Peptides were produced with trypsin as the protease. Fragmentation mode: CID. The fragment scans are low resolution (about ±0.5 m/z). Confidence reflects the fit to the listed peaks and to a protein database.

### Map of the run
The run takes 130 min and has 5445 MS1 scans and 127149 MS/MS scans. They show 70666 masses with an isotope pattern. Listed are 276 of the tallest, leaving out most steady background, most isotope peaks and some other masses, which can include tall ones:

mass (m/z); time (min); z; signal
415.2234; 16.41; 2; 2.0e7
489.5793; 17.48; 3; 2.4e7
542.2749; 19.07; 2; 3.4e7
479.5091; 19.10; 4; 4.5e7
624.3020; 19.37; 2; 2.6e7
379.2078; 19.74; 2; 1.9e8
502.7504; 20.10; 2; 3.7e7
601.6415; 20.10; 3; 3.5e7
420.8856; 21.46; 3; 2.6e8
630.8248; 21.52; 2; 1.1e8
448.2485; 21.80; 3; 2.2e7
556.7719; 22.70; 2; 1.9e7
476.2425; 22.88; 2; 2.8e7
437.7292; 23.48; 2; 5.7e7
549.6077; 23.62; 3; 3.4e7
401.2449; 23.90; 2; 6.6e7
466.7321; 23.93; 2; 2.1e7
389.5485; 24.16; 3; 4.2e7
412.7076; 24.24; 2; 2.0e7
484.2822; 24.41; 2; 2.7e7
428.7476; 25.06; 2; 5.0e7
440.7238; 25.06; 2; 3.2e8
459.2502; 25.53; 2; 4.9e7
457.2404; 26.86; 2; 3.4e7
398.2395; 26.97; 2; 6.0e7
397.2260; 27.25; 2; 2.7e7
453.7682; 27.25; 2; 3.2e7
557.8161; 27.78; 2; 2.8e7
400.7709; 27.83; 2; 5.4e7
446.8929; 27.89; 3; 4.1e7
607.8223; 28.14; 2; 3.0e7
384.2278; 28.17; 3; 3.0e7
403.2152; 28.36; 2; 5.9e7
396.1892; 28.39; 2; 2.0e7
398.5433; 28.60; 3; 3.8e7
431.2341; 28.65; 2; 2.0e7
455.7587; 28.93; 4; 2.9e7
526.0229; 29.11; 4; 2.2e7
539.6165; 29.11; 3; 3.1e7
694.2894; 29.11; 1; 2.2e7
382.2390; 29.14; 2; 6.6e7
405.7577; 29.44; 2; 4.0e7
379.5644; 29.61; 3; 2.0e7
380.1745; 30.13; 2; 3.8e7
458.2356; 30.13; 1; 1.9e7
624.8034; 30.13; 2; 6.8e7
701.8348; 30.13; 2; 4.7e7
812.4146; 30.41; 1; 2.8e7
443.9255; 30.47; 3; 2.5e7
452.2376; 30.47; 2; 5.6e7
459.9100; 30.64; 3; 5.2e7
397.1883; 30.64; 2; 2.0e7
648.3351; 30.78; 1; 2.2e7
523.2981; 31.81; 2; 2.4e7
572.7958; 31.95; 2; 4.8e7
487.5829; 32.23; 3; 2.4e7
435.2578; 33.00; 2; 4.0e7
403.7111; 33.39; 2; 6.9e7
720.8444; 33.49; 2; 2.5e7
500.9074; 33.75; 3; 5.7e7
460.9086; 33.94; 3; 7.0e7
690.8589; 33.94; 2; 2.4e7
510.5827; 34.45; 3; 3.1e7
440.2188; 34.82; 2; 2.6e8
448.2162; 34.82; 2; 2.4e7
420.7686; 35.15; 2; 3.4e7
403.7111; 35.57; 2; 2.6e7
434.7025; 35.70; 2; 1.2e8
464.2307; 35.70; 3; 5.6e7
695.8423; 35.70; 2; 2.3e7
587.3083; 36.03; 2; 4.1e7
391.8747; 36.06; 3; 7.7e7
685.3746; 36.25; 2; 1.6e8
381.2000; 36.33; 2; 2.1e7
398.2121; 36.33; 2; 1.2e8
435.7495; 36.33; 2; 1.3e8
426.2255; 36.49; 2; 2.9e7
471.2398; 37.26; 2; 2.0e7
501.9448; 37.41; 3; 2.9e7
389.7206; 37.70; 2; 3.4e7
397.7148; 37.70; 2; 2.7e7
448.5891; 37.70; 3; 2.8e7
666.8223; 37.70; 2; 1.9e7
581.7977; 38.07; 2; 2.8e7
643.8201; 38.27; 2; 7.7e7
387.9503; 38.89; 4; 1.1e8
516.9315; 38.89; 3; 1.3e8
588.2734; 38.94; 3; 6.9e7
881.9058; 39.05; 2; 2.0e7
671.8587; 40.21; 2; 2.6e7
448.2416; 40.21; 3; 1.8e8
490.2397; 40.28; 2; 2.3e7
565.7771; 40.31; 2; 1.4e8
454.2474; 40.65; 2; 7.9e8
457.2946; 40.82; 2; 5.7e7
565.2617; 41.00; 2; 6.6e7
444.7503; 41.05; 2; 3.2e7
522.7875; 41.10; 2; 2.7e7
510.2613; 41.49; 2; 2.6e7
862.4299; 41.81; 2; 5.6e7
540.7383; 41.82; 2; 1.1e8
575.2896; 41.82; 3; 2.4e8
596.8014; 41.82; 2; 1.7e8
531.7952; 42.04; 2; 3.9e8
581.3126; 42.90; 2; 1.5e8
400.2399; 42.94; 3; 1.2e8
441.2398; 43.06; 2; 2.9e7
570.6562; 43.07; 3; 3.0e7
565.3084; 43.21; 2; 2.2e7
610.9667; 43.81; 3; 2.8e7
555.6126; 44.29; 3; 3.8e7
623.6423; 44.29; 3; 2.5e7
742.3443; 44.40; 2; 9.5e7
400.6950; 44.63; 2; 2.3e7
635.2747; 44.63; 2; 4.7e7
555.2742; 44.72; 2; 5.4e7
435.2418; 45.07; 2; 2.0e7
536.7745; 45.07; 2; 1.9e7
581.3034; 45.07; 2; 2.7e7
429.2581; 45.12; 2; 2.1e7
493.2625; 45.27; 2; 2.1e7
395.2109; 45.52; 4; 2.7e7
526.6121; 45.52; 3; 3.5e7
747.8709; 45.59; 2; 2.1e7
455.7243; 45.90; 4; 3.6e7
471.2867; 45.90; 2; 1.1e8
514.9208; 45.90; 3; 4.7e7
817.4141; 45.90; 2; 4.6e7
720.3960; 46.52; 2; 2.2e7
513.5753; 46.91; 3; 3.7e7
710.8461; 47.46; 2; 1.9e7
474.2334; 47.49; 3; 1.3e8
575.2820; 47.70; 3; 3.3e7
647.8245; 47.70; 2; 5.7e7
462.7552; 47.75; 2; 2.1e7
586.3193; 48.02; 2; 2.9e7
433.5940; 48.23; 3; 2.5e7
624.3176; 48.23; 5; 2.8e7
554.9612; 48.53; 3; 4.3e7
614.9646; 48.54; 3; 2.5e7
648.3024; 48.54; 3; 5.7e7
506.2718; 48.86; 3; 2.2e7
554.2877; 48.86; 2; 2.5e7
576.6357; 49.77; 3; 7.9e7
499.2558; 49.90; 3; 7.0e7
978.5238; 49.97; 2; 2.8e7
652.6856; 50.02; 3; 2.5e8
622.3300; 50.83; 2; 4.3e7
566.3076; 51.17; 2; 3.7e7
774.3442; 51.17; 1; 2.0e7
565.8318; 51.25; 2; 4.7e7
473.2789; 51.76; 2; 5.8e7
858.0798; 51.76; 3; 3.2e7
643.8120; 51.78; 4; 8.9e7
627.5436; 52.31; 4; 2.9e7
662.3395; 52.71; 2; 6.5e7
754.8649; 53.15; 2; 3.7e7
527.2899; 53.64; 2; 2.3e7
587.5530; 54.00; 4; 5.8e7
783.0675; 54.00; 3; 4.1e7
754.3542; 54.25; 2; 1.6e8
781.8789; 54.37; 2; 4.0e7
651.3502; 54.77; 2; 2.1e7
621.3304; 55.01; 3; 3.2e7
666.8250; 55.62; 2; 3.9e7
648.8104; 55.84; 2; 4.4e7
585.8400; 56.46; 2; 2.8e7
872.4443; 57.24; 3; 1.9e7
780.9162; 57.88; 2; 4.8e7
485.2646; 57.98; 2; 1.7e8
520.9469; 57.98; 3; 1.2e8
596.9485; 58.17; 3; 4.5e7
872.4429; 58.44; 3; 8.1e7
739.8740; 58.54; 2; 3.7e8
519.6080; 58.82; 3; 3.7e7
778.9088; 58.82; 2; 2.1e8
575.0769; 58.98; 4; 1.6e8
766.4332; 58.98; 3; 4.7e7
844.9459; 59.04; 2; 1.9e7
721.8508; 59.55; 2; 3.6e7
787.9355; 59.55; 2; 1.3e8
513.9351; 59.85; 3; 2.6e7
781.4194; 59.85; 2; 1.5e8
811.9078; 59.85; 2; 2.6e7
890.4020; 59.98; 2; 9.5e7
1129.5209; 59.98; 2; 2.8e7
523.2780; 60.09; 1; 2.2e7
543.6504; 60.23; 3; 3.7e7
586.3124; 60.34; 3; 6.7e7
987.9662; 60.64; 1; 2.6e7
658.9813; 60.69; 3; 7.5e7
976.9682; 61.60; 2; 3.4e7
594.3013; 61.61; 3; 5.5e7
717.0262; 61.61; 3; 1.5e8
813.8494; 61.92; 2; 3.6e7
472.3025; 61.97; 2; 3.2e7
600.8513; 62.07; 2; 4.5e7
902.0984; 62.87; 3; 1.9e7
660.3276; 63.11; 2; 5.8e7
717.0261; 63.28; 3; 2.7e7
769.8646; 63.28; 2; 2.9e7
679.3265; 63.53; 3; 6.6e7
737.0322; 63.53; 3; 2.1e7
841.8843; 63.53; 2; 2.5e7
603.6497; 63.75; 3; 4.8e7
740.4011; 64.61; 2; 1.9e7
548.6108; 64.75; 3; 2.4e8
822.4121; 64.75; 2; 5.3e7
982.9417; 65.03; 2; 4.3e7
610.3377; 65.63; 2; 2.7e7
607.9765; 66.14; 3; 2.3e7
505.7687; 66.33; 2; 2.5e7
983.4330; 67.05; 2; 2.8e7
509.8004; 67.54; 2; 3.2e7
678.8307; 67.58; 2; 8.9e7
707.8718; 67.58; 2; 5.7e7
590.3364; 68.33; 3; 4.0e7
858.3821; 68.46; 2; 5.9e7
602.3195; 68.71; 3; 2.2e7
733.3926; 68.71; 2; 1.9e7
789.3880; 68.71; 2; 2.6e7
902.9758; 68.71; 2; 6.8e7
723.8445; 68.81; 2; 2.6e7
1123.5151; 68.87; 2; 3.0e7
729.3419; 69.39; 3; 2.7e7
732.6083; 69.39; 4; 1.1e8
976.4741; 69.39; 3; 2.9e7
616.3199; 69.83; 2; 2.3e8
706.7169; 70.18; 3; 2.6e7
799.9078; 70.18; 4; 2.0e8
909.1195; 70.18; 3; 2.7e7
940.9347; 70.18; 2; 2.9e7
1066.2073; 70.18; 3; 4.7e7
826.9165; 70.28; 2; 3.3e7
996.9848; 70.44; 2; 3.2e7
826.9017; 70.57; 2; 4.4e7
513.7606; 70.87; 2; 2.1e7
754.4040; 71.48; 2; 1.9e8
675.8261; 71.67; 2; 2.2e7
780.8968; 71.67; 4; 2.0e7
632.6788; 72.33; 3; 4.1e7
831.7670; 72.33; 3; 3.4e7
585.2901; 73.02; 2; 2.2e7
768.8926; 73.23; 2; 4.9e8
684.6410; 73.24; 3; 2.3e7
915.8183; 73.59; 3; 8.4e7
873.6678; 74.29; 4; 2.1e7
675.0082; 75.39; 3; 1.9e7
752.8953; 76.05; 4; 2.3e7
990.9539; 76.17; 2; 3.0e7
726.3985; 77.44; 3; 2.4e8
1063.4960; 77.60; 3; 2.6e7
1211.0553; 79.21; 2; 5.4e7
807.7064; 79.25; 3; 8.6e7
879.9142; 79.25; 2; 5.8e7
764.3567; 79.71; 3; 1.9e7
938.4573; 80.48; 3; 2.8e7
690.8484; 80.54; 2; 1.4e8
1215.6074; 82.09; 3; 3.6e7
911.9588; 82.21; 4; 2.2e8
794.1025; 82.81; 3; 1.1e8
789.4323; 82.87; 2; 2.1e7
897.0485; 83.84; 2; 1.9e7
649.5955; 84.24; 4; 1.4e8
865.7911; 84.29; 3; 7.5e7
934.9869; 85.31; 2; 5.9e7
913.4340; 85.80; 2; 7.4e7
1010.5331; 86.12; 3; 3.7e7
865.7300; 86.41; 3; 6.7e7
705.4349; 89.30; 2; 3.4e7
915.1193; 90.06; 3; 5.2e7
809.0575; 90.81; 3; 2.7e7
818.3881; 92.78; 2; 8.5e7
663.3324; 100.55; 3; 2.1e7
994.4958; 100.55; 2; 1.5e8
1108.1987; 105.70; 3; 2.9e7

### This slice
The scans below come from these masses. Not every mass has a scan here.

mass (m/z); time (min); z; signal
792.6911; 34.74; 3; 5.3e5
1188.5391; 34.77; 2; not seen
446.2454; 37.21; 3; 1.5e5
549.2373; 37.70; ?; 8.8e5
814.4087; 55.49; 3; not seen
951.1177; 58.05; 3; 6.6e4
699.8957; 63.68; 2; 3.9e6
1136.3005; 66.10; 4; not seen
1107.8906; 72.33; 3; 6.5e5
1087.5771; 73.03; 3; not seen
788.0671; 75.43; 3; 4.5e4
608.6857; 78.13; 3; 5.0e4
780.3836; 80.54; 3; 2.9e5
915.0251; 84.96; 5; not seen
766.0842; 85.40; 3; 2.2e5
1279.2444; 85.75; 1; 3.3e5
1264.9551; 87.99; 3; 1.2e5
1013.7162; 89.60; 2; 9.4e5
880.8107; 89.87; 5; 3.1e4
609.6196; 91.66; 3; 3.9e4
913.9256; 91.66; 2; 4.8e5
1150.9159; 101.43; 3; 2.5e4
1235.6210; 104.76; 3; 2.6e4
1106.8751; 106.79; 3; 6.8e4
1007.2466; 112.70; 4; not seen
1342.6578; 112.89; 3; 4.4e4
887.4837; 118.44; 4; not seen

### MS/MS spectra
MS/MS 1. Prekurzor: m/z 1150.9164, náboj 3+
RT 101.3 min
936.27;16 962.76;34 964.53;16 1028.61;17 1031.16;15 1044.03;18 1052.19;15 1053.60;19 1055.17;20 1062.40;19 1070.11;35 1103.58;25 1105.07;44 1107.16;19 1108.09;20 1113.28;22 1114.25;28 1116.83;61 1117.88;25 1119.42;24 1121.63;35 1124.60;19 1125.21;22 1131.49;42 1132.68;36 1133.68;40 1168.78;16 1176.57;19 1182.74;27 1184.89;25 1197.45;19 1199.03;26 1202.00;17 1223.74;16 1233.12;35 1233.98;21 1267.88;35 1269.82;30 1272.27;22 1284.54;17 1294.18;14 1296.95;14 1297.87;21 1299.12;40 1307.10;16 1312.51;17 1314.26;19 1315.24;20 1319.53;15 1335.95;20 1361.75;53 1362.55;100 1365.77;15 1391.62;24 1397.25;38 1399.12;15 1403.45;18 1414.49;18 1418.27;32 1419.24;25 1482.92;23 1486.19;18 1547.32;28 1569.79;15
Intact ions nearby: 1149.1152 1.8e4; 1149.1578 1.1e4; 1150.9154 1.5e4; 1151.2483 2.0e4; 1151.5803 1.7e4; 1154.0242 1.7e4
Call: AASQQEIEQSIETLNMLMLDLEPASAAAPLHK picked at isotope +1 (55%)
Ions assigned:
y10	962.76
y23(2+)	1233.12
y13 or b24-H2O(2+)	1319.53
y25(2+)	1361.75
y26(2+)	1418.27
y27(2+)	1482.92

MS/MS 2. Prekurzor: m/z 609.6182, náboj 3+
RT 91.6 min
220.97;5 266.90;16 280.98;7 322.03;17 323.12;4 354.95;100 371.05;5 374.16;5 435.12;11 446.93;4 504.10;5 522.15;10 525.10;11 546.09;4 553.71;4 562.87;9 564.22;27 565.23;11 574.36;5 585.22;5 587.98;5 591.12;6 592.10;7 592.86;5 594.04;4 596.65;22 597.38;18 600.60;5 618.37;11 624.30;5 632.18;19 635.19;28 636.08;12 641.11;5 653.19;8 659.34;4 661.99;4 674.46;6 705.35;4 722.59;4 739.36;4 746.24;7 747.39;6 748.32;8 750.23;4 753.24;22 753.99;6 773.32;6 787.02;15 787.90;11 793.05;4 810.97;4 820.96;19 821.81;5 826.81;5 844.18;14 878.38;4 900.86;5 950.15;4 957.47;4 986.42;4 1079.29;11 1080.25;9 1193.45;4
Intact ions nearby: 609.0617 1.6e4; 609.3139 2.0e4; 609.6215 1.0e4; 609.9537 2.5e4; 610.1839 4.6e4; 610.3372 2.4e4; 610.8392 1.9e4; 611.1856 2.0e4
Call: N[Deamidated]ADGYIDAEELAEIFR (95%)
Ions assigned:
y2	322.03
y3	435.12
b5	522.15
y4	564.22
y4 isotope	565.23
y10(2+) or b11(2+)	596.65
b12(2+)	632.18
b6 or y5	635.19
y11(2+)	653.19
y6	748.32
b7	750.23
b14(2+)	753.24
y14(2+)	820.96
b15(2+)	826.81
b10	1079.29
b10 isotope	1080.25

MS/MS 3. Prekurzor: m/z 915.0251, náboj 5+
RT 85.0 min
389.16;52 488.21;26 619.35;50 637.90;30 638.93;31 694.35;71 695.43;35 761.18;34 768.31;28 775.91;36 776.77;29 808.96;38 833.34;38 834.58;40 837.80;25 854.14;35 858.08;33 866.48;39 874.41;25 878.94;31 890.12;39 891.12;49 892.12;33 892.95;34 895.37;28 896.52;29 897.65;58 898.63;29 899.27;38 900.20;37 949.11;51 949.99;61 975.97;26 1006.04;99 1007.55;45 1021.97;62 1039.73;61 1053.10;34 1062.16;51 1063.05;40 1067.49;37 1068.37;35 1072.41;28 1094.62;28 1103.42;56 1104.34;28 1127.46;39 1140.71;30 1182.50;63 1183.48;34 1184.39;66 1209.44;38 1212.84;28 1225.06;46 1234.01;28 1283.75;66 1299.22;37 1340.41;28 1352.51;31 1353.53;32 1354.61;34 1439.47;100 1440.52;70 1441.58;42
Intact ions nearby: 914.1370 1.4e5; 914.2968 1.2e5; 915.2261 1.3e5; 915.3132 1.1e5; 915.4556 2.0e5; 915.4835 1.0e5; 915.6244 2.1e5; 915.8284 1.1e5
Call: RHPYFYAPELLYYAEQYNEILTQC[Carbamidomethyl]C[Carbamidomethyl]AEADKESC[Carbamidomethyl]LTPK (90%)
Ions assigned:
b10(2+)	637.90
b11(2+)	694.35
b12(2+)	775.91
y7	834.58
b14(2+)	892.95
b24(3+) or b16(2+)	1021.97
y19(2+)	1127.46
y20(2+)	1184.39
y30(3+)	1212.84
b19(2+)	1225.06
y33(3+)	1340.41

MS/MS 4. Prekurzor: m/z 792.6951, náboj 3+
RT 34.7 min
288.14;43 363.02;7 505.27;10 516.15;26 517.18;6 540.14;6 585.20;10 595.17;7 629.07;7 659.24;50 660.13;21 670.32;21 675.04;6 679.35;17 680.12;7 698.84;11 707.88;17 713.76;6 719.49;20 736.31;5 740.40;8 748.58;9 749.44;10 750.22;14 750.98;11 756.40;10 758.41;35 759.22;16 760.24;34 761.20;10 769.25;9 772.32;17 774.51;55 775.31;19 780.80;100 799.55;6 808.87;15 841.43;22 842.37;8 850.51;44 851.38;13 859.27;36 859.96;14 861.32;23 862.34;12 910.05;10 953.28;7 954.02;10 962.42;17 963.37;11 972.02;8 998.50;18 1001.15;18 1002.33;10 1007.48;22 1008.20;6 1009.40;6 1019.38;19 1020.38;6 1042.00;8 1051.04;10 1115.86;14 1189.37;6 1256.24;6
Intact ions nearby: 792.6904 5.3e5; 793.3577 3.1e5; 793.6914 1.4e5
Call: DSHISPVSDAC[Carbamidomethyl]STGTTTPQASEK (99%)
Ions assigned:
y3	363.02
b10(2+)	505.27
b5	540.14
b11(2+)	585.20
y12-H2O(2+)	595.17
y6	659.24
y6 isotope	660.13
b13-H2O(2+)	670.32
b13(2+)	679.35
b14-H2O(2+)	698.84
b14(2+)	707.88
b7	736.31
b15-H2O(2+)	749.44
b15(2+)	758.41
y7	760.24
y7 isotope	761.20
b16(2+)	808.87
b17-H2O(2+)	850.51
b17(2+)	859.27
y8	861.32
y8 isotope	862.34
y19-H2O(2+)	953.28
y9	962.42
y9 isotope	963.37
b19(2+)	972.02
b20-H2O(2+)	998.50
b20(2+)	1007.48
b10	1009.40
y10	1019.38
y10 isotope	1020.38
b21-H2O(2+)	1042.00
b21(2+)	1051.04
b22(2+)	1115.86

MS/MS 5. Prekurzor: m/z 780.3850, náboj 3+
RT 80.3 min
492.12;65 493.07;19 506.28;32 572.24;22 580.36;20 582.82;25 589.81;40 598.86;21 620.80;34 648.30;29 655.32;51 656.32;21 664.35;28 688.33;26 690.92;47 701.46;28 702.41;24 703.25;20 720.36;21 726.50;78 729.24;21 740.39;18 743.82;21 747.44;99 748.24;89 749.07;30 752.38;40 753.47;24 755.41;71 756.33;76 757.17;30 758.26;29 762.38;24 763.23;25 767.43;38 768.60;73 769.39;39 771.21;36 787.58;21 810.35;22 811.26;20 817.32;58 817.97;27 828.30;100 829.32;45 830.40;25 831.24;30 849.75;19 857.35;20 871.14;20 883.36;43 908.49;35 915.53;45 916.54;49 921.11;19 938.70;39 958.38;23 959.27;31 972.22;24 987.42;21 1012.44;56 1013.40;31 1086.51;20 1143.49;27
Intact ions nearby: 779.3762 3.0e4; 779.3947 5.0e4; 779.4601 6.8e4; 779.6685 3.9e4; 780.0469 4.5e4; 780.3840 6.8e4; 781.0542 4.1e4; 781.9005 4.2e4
Call: unknown

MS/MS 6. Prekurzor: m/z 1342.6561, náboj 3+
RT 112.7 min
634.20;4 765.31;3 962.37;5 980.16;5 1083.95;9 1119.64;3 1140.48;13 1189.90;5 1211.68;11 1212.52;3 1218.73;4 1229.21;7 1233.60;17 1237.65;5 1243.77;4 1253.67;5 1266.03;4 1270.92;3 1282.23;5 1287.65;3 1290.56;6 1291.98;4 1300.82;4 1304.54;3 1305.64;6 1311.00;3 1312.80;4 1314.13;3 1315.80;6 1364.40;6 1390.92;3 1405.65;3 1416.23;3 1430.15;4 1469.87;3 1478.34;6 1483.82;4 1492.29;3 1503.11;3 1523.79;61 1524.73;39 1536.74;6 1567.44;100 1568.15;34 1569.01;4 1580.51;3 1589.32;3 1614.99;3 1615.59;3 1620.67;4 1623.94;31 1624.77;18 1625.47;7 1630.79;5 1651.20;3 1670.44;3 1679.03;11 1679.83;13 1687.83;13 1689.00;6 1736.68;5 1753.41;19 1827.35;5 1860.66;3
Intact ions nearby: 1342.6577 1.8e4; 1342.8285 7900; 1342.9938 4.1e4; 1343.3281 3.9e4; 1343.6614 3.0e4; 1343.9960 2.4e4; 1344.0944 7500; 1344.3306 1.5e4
Call: EEDFMQLSPQELISVISNDSLNVEKEEVVFEAVMK (90%)
Ions assigned:
b5-H2O	634.20
b8-H2O	962.37
y19(2+)	1083.95
y20(2+)	1140.48
y22(2+)	1233.60
y27(2+)	1523.79
y13	1536.74
y28(2+)	1567.44
y29(2+)	1623.94
b14-NH3	1630.79
y30-H2O(2+)	1679.03
y30-NH3(2+)	1679.83
y30(2+)	1687.83
y31(2+)	1753.41

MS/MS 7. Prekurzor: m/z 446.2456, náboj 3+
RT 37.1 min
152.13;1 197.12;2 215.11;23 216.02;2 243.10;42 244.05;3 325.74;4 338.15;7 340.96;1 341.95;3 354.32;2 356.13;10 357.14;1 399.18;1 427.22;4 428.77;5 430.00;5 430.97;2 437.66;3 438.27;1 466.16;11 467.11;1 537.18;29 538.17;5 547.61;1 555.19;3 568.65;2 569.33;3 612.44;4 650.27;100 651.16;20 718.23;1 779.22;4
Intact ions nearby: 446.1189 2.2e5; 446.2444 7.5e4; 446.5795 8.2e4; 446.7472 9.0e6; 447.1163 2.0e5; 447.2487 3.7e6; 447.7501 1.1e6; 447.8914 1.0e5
Call: AVAQLMAQKGYR picked at isotope +1 (30%)
Ions assigned:
y2	338.15
y7(2+)	427.22
b5-NH3	466.16
b5-NH3 isotope	467.11

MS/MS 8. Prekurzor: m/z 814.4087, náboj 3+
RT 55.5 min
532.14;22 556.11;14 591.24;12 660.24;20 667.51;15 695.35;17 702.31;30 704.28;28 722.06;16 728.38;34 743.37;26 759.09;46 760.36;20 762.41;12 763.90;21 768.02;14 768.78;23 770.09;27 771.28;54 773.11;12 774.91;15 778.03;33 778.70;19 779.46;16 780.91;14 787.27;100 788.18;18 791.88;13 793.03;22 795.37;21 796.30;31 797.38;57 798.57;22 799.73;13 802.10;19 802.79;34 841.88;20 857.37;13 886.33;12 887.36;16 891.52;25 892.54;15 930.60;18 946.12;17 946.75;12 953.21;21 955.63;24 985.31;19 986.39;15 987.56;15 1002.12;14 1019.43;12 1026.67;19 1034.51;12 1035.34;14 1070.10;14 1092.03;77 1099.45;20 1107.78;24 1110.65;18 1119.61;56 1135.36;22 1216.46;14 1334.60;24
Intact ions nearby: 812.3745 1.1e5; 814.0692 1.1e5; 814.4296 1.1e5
Call: ILSVEKEDAGTYTFQVQNN[Deamidated]VGK (45%); ILSVEKEDAGTYTFQVQN[Deamidated]NVGK (45%)
The doubt is over which residue is modified.
Ions assigned for the first candidate:
y5	532.14
y6	660.24
b13(2+)	704.28
y13(2+)	728.38
y7	759.09
b14(2+)	778.03
b15(2+)	841.88
y16(2+) or a8	886.33
y8	887.36
b16(2+)	891.52
b17(2+)	955.63
b9	985.31
b9 isotope	986.39
y9	1034.51
b19(2+)	1070.10
y20(2+)	1107.78
b20(2+)	1119.61
y10	1135.36

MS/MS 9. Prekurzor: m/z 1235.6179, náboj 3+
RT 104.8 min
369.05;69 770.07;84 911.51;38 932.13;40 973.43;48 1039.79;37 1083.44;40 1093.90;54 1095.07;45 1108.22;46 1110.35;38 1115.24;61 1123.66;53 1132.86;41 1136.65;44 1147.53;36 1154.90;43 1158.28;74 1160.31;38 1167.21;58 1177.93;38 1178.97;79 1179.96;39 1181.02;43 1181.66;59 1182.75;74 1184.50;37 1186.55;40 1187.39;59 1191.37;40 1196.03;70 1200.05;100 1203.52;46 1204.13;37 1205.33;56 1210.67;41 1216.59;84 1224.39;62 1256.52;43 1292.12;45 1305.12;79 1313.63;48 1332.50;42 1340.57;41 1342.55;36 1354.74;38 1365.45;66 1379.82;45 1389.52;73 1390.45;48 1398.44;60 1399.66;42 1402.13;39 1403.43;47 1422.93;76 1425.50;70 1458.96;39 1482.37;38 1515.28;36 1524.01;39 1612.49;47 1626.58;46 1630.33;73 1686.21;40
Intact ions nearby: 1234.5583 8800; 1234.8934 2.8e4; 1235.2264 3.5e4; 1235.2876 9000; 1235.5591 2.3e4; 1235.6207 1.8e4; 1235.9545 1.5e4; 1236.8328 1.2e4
Call: FDPQDMDKNVNAIQTVSGILQGPFDLGNQLLGMK picked at isotope +1 (30%)
Ions assigned:
y9	973.43
b20(2+)	1093.90
b21(2+)	1158.28
b22(2+) or y33(3+)	1186.55
y12	1332.50
y13	1389.52
y13 isotope	1390.45
b26(2+)	1422.93

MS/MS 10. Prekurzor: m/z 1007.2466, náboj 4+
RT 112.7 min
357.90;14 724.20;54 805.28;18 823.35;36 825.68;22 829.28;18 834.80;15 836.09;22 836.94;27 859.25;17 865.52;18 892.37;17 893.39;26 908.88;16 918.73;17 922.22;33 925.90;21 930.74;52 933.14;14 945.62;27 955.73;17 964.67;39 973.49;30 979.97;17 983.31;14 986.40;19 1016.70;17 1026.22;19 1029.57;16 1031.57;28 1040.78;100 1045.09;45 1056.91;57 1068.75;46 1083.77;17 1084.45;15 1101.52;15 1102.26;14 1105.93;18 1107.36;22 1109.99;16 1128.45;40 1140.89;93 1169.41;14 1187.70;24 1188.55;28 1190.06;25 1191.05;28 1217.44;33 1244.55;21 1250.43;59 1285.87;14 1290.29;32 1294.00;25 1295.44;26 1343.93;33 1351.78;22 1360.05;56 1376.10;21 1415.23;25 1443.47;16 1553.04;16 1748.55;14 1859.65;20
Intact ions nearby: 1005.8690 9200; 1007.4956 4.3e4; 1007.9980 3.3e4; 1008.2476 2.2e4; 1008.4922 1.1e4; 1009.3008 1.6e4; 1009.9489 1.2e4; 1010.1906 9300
Call: EEDFMQLSPQELISVISNDSLNVEKEEVVFEAVMK (90%)
Ions assigned:
y6	724.20
y7-H2O	805.28
y7	823.35
b7	893.39
y8	922.22
y16(2+)	925.90
y17(2+)	983.31
y18(2+)	1040.78
y28(3+)	1045.09
y19(2+)	1083.77
y20(2+)	1140.89
y31(3+)	1169.41
b21(2+)	1188.55
y21(2+)	1190.06
y23(2+)	1290.29
b23(2+)	1295.44
b24(2+)	1360.05
b27(2+)	1553.04
b16	1859.65

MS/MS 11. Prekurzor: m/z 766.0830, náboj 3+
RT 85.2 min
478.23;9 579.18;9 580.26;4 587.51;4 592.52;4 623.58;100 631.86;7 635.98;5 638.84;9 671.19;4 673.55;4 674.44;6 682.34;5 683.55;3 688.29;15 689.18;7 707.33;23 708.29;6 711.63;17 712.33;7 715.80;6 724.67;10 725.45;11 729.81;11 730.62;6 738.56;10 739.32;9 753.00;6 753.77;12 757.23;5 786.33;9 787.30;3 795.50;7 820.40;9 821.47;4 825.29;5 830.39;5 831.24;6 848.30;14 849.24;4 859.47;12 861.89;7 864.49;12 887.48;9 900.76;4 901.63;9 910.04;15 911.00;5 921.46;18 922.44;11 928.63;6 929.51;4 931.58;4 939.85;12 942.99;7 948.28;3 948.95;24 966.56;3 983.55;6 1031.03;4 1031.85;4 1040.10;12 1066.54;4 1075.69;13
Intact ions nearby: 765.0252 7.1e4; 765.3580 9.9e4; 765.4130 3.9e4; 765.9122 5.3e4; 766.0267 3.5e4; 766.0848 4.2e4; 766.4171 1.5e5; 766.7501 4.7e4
Call: IGVDNHVLPLDCVTLQTFLAK (99%)
Ions assigned:
y4	478.23
y5	579.18
y5 isotope	580.26
b12(2+)	638.84
b13(2+)	688.29
y6	707.33
y6 isotope	708.29
y13(2+)	724.67
b14-H2O(2+)	729.81
b15-H2O(2+)	786.33
b15(2+)	795.50
y7	820.40
y7 isotope	821.47
b8-H2O	830.39
b8	848.30
b8 isotope	849.24
b16(2+)	859.47
b17(2+)	910.04
y8	921.46
y8 isotope	922.44
b18(2+)	983.55
b19(2+)	1040.10
b20(2+)	1075.69

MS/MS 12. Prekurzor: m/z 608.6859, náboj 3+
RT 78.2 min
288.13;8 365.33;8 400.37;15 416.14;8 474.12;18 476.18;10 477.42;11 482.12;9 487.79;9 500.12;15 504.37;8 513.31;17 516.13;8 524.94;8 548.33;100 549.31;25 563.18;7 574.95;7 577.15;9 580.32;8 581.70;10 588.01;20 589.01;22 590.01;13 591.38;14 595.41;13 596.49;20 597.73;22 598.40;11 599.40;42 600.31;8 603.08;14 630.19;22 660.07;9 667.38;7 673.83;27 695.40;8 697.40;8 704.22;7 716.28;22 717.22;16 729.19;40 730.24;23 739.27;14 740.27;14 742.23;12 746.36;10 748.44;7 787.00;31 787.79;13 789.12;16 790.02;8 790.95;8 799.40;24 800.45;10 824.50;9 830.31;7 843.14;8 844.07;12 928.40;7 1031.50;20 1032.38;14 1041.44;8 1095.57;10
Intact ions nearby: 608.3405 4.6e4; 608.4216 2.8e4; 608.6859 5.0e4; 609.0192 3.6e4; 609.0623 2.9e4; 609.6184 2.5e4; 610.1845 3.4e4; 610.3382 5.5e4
Call: PSVFAQVPQAPPVLVFK (80%)
Ions assigned:
y7(2+)	400.37
y9(2+)	500.12
b10-H2O(2+)	504.37
b10(2+)	513.31
y10(2+)	548.33
y11(2+)	597.73
b6	630.19
b13(2+)	660.07
y13(2+)	697.40
b14(2+)	716.28
b7	729.19
b7 isotope	730.24
y7	799.40
y7 isotope	800.45
b16-H2O(2+)	830.31
y10	1095.57

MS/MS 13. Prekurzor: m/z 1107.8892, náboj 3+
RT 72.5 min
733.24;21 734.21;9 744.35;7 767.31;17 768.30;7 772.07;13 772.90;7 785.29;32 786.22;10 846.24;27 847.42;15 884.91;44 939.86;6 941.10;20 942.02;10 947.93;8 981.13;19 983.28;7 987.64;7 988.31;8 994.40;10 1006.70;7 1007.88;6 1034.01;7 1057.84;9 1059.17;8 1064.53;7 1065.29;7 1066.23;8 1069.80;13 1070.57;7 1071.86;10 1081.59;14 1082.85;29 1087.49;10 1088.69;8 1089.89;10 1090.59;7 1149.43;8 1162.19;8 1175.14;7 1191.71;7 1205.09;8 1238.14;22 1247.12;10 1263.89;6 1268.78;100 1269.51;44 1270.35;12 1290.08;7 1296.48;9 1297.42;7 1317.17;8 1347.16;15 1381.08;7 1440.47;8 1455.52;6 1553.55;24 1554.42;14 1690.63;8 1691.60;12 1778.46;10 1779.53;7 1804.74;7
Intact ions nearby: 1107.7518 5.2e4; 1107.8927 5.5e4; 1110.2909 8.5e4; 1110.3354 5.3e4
Call: PGEATETVPATEQELPQPQAETAVLPMSSALK picked at isotope +1 (90%)
Ions assigned:
y7	733.24
y7 isotope	734.21
b8-H2O	767.31
b8-H2O isotope	768.30
y15(2+)	772.07
b8	785.29
b8 isotope	786.22
y8	846.24
y8 isotope	847.42
y17(2+)	884.91
y18(2+)	941.10
y20(2+)	1069.80
b24(2+)	1238.14
y24(2+)	1268.78
b14	1440.47
b15	1553.55
b15 isotope	1554.42

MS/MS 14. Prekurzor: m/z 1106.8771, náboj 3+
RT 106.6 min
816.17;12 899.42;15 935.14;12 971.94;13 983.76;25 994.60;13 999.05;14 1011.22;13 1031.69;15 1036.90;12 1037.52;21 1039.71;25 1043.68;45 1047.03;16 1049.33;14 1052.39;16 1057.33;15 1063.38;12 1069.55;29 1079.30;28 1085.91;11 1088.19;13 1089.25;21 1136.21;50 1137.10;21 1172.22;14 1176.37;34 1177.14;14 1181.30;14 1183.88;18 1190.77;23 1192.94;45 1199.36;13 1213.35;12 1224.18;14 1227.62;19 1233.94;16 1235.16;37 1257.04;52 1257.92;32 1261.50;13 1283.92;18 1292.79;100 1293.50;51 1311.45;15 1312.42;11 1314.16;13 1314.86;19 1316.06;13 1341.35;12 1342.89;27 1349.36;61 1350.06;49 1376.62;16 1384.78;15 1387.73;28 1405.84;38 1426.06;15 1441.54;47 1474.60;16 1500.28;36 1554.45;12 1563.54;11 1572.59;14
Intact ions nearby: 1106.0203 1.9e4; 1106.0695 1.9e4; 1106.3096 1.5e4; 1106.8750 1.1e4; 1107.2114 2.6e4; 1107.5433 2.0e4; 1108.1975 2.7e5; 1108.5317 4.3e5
Call: no reliable match

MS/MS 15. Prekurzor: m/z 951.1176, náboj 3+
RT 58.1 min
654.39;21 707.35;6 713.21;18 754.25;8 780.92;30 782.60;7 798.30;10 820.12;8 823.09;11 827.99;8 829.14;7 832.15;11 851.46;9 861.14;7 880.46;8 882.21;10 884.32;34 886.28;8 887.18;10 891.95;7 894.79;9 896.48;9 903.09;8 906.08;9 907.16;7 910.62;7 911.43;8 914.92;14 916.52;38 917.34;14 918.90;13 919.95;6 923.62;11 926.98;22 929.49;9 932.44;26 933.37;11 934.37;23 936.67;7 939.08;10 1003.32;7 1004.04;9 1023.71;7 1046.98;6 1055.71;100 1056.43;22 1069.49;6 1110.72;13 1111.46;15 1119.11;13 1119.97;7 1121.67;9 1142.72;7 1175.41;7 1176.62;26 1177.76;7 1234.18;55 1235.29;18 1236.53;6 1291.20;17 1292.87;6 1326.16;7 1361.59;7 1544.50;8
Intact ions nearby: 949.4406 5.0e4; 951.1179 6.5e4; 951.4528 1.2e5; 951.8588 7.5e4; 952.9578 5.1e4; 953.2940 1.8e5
Call: EAALN[Deamidated]NQPM[Oxidation]QVMAEPSNEPAPALFHK (35%); EAALNNQ[Deamidated]PM[Oxidation]QVMAEPSNEPAPALFHK (25%); EAALNN[Deamidated]QPM[Oxidation]QVMAEPSNEPAPALFHK (15%); EAALNNQPMQ[Deamidated]VM[Oxidation]AEPSNEPAPALFHK (5%)
The doubt is over which residue is modified.
Ions assigned for the first candidate:
y12(2+)	654.39
y14(2+)	754.25
y15(2+)	820.12
y8	880.46
y24(3+)	884.32
y19(2+)	1055.71
b21(2+)	1119.11
y21(2+)	1176.62
y22(2+)	1234.18
y24(2+)	1326.16
y25(2+)	1361.59
b14	1544.50

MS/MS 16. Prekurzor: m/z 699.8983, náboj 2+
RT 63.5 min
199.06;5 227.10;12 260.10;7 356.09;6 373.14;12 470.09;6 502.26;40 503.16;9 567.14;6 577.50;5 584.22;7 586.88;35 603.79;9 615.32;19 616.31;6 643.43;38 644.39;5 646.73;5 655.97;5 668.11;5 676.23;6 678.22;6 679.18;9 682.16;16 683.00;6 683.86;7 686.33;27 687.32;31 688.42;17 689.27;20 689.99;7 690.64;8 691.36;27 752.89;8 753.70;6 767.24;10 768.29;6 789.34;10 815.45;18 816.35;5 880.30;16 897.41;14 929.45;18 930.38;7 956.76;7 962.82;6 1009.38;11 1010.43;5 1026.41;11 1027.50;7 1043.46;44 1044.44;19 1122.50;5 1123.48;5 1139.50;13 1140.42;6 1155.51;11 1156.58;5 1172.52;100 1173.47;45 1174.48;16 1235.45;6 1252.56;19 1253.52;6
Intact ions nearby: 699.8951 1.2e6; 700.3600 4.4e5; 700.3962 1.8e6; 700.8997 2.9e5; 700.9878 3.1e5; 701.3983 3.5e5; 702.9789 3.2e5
Call: KDEPDKAIELLK (98%)
Ions assigned:
b2-NH3	227.10
y2	260.10
b3-NH3	356.09
y3 or b3	373.14
b4	470.09
y4	502.26
y4 isotope	503.16
b5-H2O	567.14
y5	615.32
y5 isotope	616.31
y6	686.33
parent-H2O(2+)	690.64
b7-NH3	767.24
b7-NH3 isotope	768.29
b8-NH3	880.30
b8	897.41
y8	929.45
y8 isotope	930.38
b9-NH3	1009.38
b9-NH3 isotope	1010.43
b9	1026.41
b9 isotope	1027.50
b10-NH3	1122.50
b10	1139.50
b10 isotope	1140.42
y10	1155.51
y10 isotope	1156.58
b11	1252.56

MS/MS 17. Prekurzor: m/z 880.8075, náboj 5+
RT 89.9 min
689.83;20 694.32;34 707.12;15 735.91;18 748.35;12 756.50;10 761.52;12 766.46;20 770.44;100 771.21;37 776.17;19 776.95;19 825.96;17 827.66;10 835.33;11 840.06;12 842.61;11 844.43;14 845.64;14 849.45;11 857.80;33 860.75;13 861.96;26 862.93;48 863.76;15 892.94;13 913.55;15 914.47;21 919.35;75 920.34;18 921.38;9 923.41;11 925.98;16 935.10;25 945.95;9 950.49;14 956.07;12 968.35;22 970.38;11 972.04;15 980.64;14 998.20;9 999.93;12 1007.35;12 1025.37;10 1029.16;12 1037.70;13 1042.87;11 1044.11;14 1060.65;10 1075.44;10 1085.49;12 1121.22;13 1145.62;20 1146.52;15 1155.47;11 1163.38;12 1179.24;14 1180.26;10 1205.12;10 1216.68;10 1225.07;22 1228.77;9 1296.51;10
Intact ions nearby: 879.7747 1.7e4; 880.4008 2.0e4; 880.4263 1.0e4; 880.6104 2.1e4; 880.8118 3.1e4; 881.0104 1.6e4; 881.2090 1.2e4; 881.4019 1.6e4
Call: RHPYFYAPELLYYAEQYNEILTQCCAEADKESCLTPK (25%)
Ions assigned:
b11(2+)	694.32
b13(2+)	857.80

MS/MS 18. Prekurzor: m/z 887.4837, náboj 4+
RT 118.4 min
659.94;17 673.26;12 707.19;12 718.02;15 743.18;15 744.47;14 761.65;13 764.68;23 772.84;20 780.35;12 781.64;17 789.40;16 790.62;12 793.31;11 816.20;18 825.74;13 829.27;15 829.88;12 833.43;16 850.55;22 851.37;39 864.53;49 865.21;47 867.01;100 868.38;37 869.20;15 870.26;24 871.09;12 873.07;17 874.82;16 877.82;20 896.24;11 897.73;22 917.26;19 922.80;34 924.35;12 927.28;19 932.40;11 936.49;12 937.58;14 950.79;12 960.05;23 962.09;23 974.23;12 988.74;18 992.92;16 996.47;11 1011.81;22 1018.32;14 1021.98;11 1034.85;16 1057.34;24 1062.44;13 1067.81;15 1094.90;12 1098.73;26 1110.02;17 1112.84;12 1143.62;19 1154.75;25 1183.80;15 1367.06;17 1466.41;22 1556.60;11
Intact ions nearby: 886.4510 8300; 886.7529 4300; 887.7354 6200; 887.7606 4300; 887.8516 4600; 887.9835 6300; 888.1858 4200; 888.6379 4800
Call: NDLAHGVNSGQGLGIEIIGTLQLVLCVLATTDRR (80%)
Ions assigned:
b7	707.19
y15(2+)	851.37
y17(2+)	936.49
b20(2+)	974.23
b22(2+)	1094.90

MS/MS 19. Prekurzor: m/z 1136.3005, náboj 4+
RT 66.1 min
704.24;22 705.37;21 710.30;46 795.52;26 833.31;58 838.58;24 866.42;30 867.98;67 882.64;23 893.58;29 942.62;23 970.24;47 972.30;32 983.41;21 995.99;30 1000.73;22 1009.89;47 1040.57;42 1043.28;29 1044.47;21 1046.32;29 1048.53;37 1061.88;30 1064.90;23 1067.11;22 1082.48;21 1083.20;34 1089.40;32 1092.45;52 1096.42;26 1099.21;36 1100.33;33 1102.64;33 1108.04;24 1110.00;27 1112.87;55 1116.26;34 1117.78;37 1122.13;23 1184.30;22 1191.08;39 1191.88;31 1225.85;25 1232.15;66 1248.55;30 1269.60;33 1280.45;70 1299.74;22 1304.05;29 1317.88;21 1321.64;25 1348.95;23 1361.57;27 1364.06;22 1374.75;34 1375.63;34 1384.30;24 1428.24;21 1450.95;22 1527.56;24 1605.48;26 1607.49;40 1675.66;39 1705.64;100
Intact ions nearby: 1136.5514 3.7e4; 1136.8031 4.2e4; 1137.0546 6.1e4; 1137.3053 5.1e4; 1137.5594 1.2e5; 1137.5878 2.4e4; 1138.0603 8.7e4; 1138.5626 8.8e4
Call: RHEAFESDLAAHQDRVEHIAALAQELNELDYHEAASVNSR (90%)
Ions assigned:
y7	704.24
y8	833.31
b15(2+)	882.64
b25(3+)	942.62
y9	970.24
b8	972.30
b18(2+)	1064.90
y32(3+)	1191.08
y11	1248.55
b33(3+)	1280.45
b34(3+)	1304.05
b24(2+)	1348.95
y12	1361.57
b14	1607.49
b30(2+)	1705.64

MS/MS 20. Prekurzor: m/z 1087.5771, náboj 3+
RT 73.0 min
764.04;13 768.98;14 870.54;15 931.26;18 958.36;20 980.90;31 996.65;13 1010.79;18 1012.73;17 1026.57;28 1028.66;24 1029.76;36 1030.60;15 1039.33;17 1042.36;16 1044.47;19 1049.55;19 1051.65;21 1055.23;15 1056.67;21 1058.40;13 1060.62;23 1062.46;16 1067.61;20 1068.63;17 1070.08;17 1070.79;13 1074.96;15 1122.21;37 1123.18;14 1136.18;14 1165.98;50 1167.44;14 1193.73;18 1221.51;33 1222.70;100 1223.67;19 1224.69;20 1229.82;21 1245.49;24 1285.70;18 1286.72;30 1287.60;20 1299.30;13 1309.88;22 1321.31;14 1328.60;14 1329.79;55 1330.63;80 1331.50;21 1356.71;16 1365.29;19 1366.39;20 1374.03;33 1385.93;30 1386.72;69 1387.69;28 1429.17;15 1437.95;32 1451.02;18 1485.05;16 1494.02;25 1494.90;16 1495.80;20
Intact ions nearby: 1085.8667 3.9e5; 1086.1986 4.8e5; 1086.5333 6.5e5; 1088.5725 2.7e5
Call: VSTVQQC[Carbamidomethyl]QSPTNYLQGLN[Deamidated]GKPIIAAPVFTK (60%)
Ions assigned:
y15(2+)	764.04
b18(2+)	1010.79
b19(2+)	1039.33
y10	1056.67
y21(2+)	1122.21
y22(2+)	1165.98
y23(2+)	1229.82
y24(2+)	1309.88
b12	1330.63
b12 isotope	1331.50
y13	1356.71
y25(2+)	1374.03
y26(2+)	1437.95

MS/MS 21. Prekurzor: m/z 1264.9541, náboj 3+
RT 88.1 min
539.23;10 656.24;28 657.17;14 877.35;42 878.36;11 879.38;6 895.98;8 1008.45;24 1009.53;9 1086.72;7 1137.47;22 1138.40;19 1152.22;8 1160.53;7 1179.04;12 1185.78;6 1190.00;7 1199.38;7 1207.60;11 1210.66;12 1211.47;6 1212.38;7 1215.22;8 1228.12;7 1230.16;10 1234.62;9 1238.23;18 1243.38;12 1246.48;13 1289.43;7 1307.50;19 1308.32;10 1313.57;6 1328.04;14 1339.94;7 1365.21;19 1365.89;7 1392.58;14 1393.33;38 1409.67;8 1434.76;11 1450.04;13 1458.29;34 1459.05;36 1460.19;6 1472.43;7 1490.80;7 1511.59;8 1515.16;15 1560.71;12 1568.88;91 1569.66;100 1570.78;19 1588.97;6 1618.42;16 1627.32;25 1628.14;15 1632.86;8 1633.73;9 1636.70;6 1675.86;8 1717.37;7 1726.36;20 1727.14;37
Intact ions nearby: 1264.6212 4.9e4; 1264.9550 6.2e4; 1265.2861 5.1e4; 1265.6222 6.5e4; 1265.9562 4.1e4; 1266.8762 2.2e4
Call: KAEEVVPPAMYQFSQYVC[Carbamidomethyl]QQTGLEMPQLPTPPK picked at isotope +1 (90%)
Ions assigned:
y5	539.23
b6	656.24
b6 isotope	657.17
y8	877.35
y8 isotope	878.36
y9	1008.45
y9 isotope	1009.53
y10	1137.47
y10 isotope	1138.40
b21(2+)	1243.38
y12	1307.50
y12 isotope	1308.32
b23(2+)	1328.04
b24(2+)	1392.58
b25(2+)	1458.29
b13	1490.80
y27(2+)	1568.88
y28(2+) or b28-H2O(2+)	1618.42
b28(2+)	1627.32
b29(2+)	1675.86
b30-H2O(2+)	1717.37
b30(2+)	1726.36

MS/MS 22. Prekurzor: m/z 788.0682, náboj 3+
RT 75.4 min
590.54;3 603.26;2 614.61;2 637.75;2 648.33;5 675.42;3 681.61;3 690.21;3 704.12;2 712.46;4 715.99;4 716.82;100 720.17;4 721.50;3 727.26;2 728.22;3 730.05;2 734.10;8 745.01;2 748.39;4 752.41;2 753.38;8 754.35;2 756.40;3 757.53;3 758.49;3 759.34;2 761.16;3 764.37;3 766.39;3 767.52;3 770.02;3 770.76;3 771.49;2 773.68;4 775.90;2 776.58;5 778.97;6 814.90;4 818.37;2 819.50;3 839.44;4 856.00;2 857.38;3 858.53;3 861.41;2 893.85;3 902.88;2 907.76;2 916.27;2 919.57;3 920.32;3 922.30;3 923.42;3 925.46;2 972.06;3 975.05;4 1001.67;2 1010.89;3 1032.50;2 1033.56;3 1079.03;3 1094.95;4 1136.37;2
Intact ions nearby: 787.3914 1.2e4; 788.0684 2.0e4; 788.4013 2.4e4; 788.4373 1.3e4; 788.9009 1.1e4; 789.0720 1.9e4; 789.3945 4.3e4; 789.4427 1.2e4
Call: ASALACLKVPEANSSWMDTVIR (90%)
Ions assigned:
y5	603.26
y13(2+)	753.38
b9	857.38
y7	920.32

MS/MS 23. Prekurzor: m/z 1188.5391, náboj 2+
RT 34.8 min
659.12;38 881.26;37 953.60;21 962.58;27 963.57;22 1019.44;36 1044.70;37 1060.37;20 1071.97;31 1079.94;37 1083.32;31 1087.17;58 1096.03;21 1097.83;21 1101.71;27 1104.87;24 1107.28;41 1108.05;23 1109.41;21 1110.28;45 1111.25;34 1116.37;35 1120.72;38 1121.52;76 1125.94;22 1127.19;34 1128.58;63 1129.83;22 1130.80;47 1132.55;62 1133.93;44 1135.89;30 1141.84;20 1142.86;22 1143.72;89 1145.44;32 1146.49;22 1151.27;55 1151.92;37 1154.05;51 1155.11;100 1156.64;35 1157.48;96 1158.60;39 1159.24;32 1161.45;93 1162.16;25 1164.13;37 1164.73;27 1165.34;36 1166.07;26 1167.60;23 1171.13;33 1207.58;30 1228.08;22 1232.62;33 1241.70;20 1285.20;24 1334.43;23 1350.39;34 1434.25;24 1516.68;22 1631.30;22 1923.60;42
Call: DSHISPVSDAC[Carbamidomethyl]STGTTTPQASEK (90%)
Ions assigned:
y6	659.12
y19-H2O(2+)	953.60
y19(2+) or y9	962.58
y10	1019.44
y11	1120.72
y22(2+)	1130.80
y12	1207.58
y19	1923.60

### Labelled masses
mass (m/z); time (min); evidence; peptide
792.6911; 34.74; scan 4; DSHISPVSDAC[Carbamidomethyl]STGTTTPQASEK
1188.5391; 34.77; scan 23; DSHISPVSDAC[Carbamidomethyl]STGTTTPQASEK
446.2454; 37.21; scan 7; AVAQLMAQKGYR picked at isotope +1 (only a guess)
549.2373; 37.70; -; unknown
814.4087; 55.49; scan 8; ILSVEKEDAGTYTFQVQNN[Deamidated]VGK (site uncertain)
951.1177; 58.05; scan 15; EAALN[Deamidated]NQPM[Oxidation]QVMAEPSNEPAPALFHK (only a guess)
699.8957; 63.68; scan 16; KDEPDKAIELLK
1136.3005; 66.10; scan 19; RHEAFESDLAAHQDRVEHIAALAQELNELDYHEAASVNSR
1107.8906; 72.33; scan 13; PGEATETVPATEQELPQPQAETAVLPMSSALK picked at isotope +1
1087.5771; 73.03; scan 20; VSTVQQC[Carbamidomethyl]QSPTNYLQGLN[Deamidated]GKPIIAAPVFTK (uncertain)
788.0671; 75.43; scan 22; ASALACLKVPEANSSWMDTVIR
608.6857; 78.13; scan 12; PSVFAQVPQAPPVLVFK (uncertain)
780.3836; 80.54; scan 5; unknown
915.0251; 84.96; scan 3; RHPYFYAPELLYYAEQYNEILTQC[Carbamidomethyl]C[Carbamidomethyl]AEADKESC[Carbamidomethyl]LTPK
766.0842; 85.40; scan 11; IGVDNHVLPLDCVTLQTFLAK
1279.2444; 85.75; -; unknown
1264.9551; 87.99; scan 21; KAEEVVPPAMYQFSQYVC[Carbamidomethyl]QQTGLEMPQLPTPPK picked at isotope +1
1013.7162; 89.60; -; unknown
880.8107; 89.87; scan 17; RHPYFYAPELLYYAEQYNEILTQCCAEADKESCLTPK (only a guess)
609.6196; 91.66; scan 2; N[Deamidated]ADGYIDAEELAEIFR
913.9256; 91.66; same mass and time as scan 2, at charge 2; N[Deamidated]ADGYIDAEELAEIFR
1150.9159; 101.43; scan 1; AASQQEIEQSIETLNMLMLDLEPASAAAPLHK picked at isotope +1 (uncertain)
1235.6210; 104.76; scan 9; FDPQDMDKNVNAIQTVSGILQGPFDLGNQLLGMK picked at isotope +1 (only a guess)
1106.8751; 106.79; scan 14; unknown
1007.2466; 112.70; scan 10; EEDFMQLSPQELISVISNDSLNVEKEEVVFEAVMK
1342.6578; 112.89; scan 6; EEDFMQLSPQELISVISNDSLNVEKEEVVFEAVMK
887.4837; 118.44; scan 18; NDLAHGVNSGQGLGIEIIGTLQLVLCVLATTDRR (uncertain)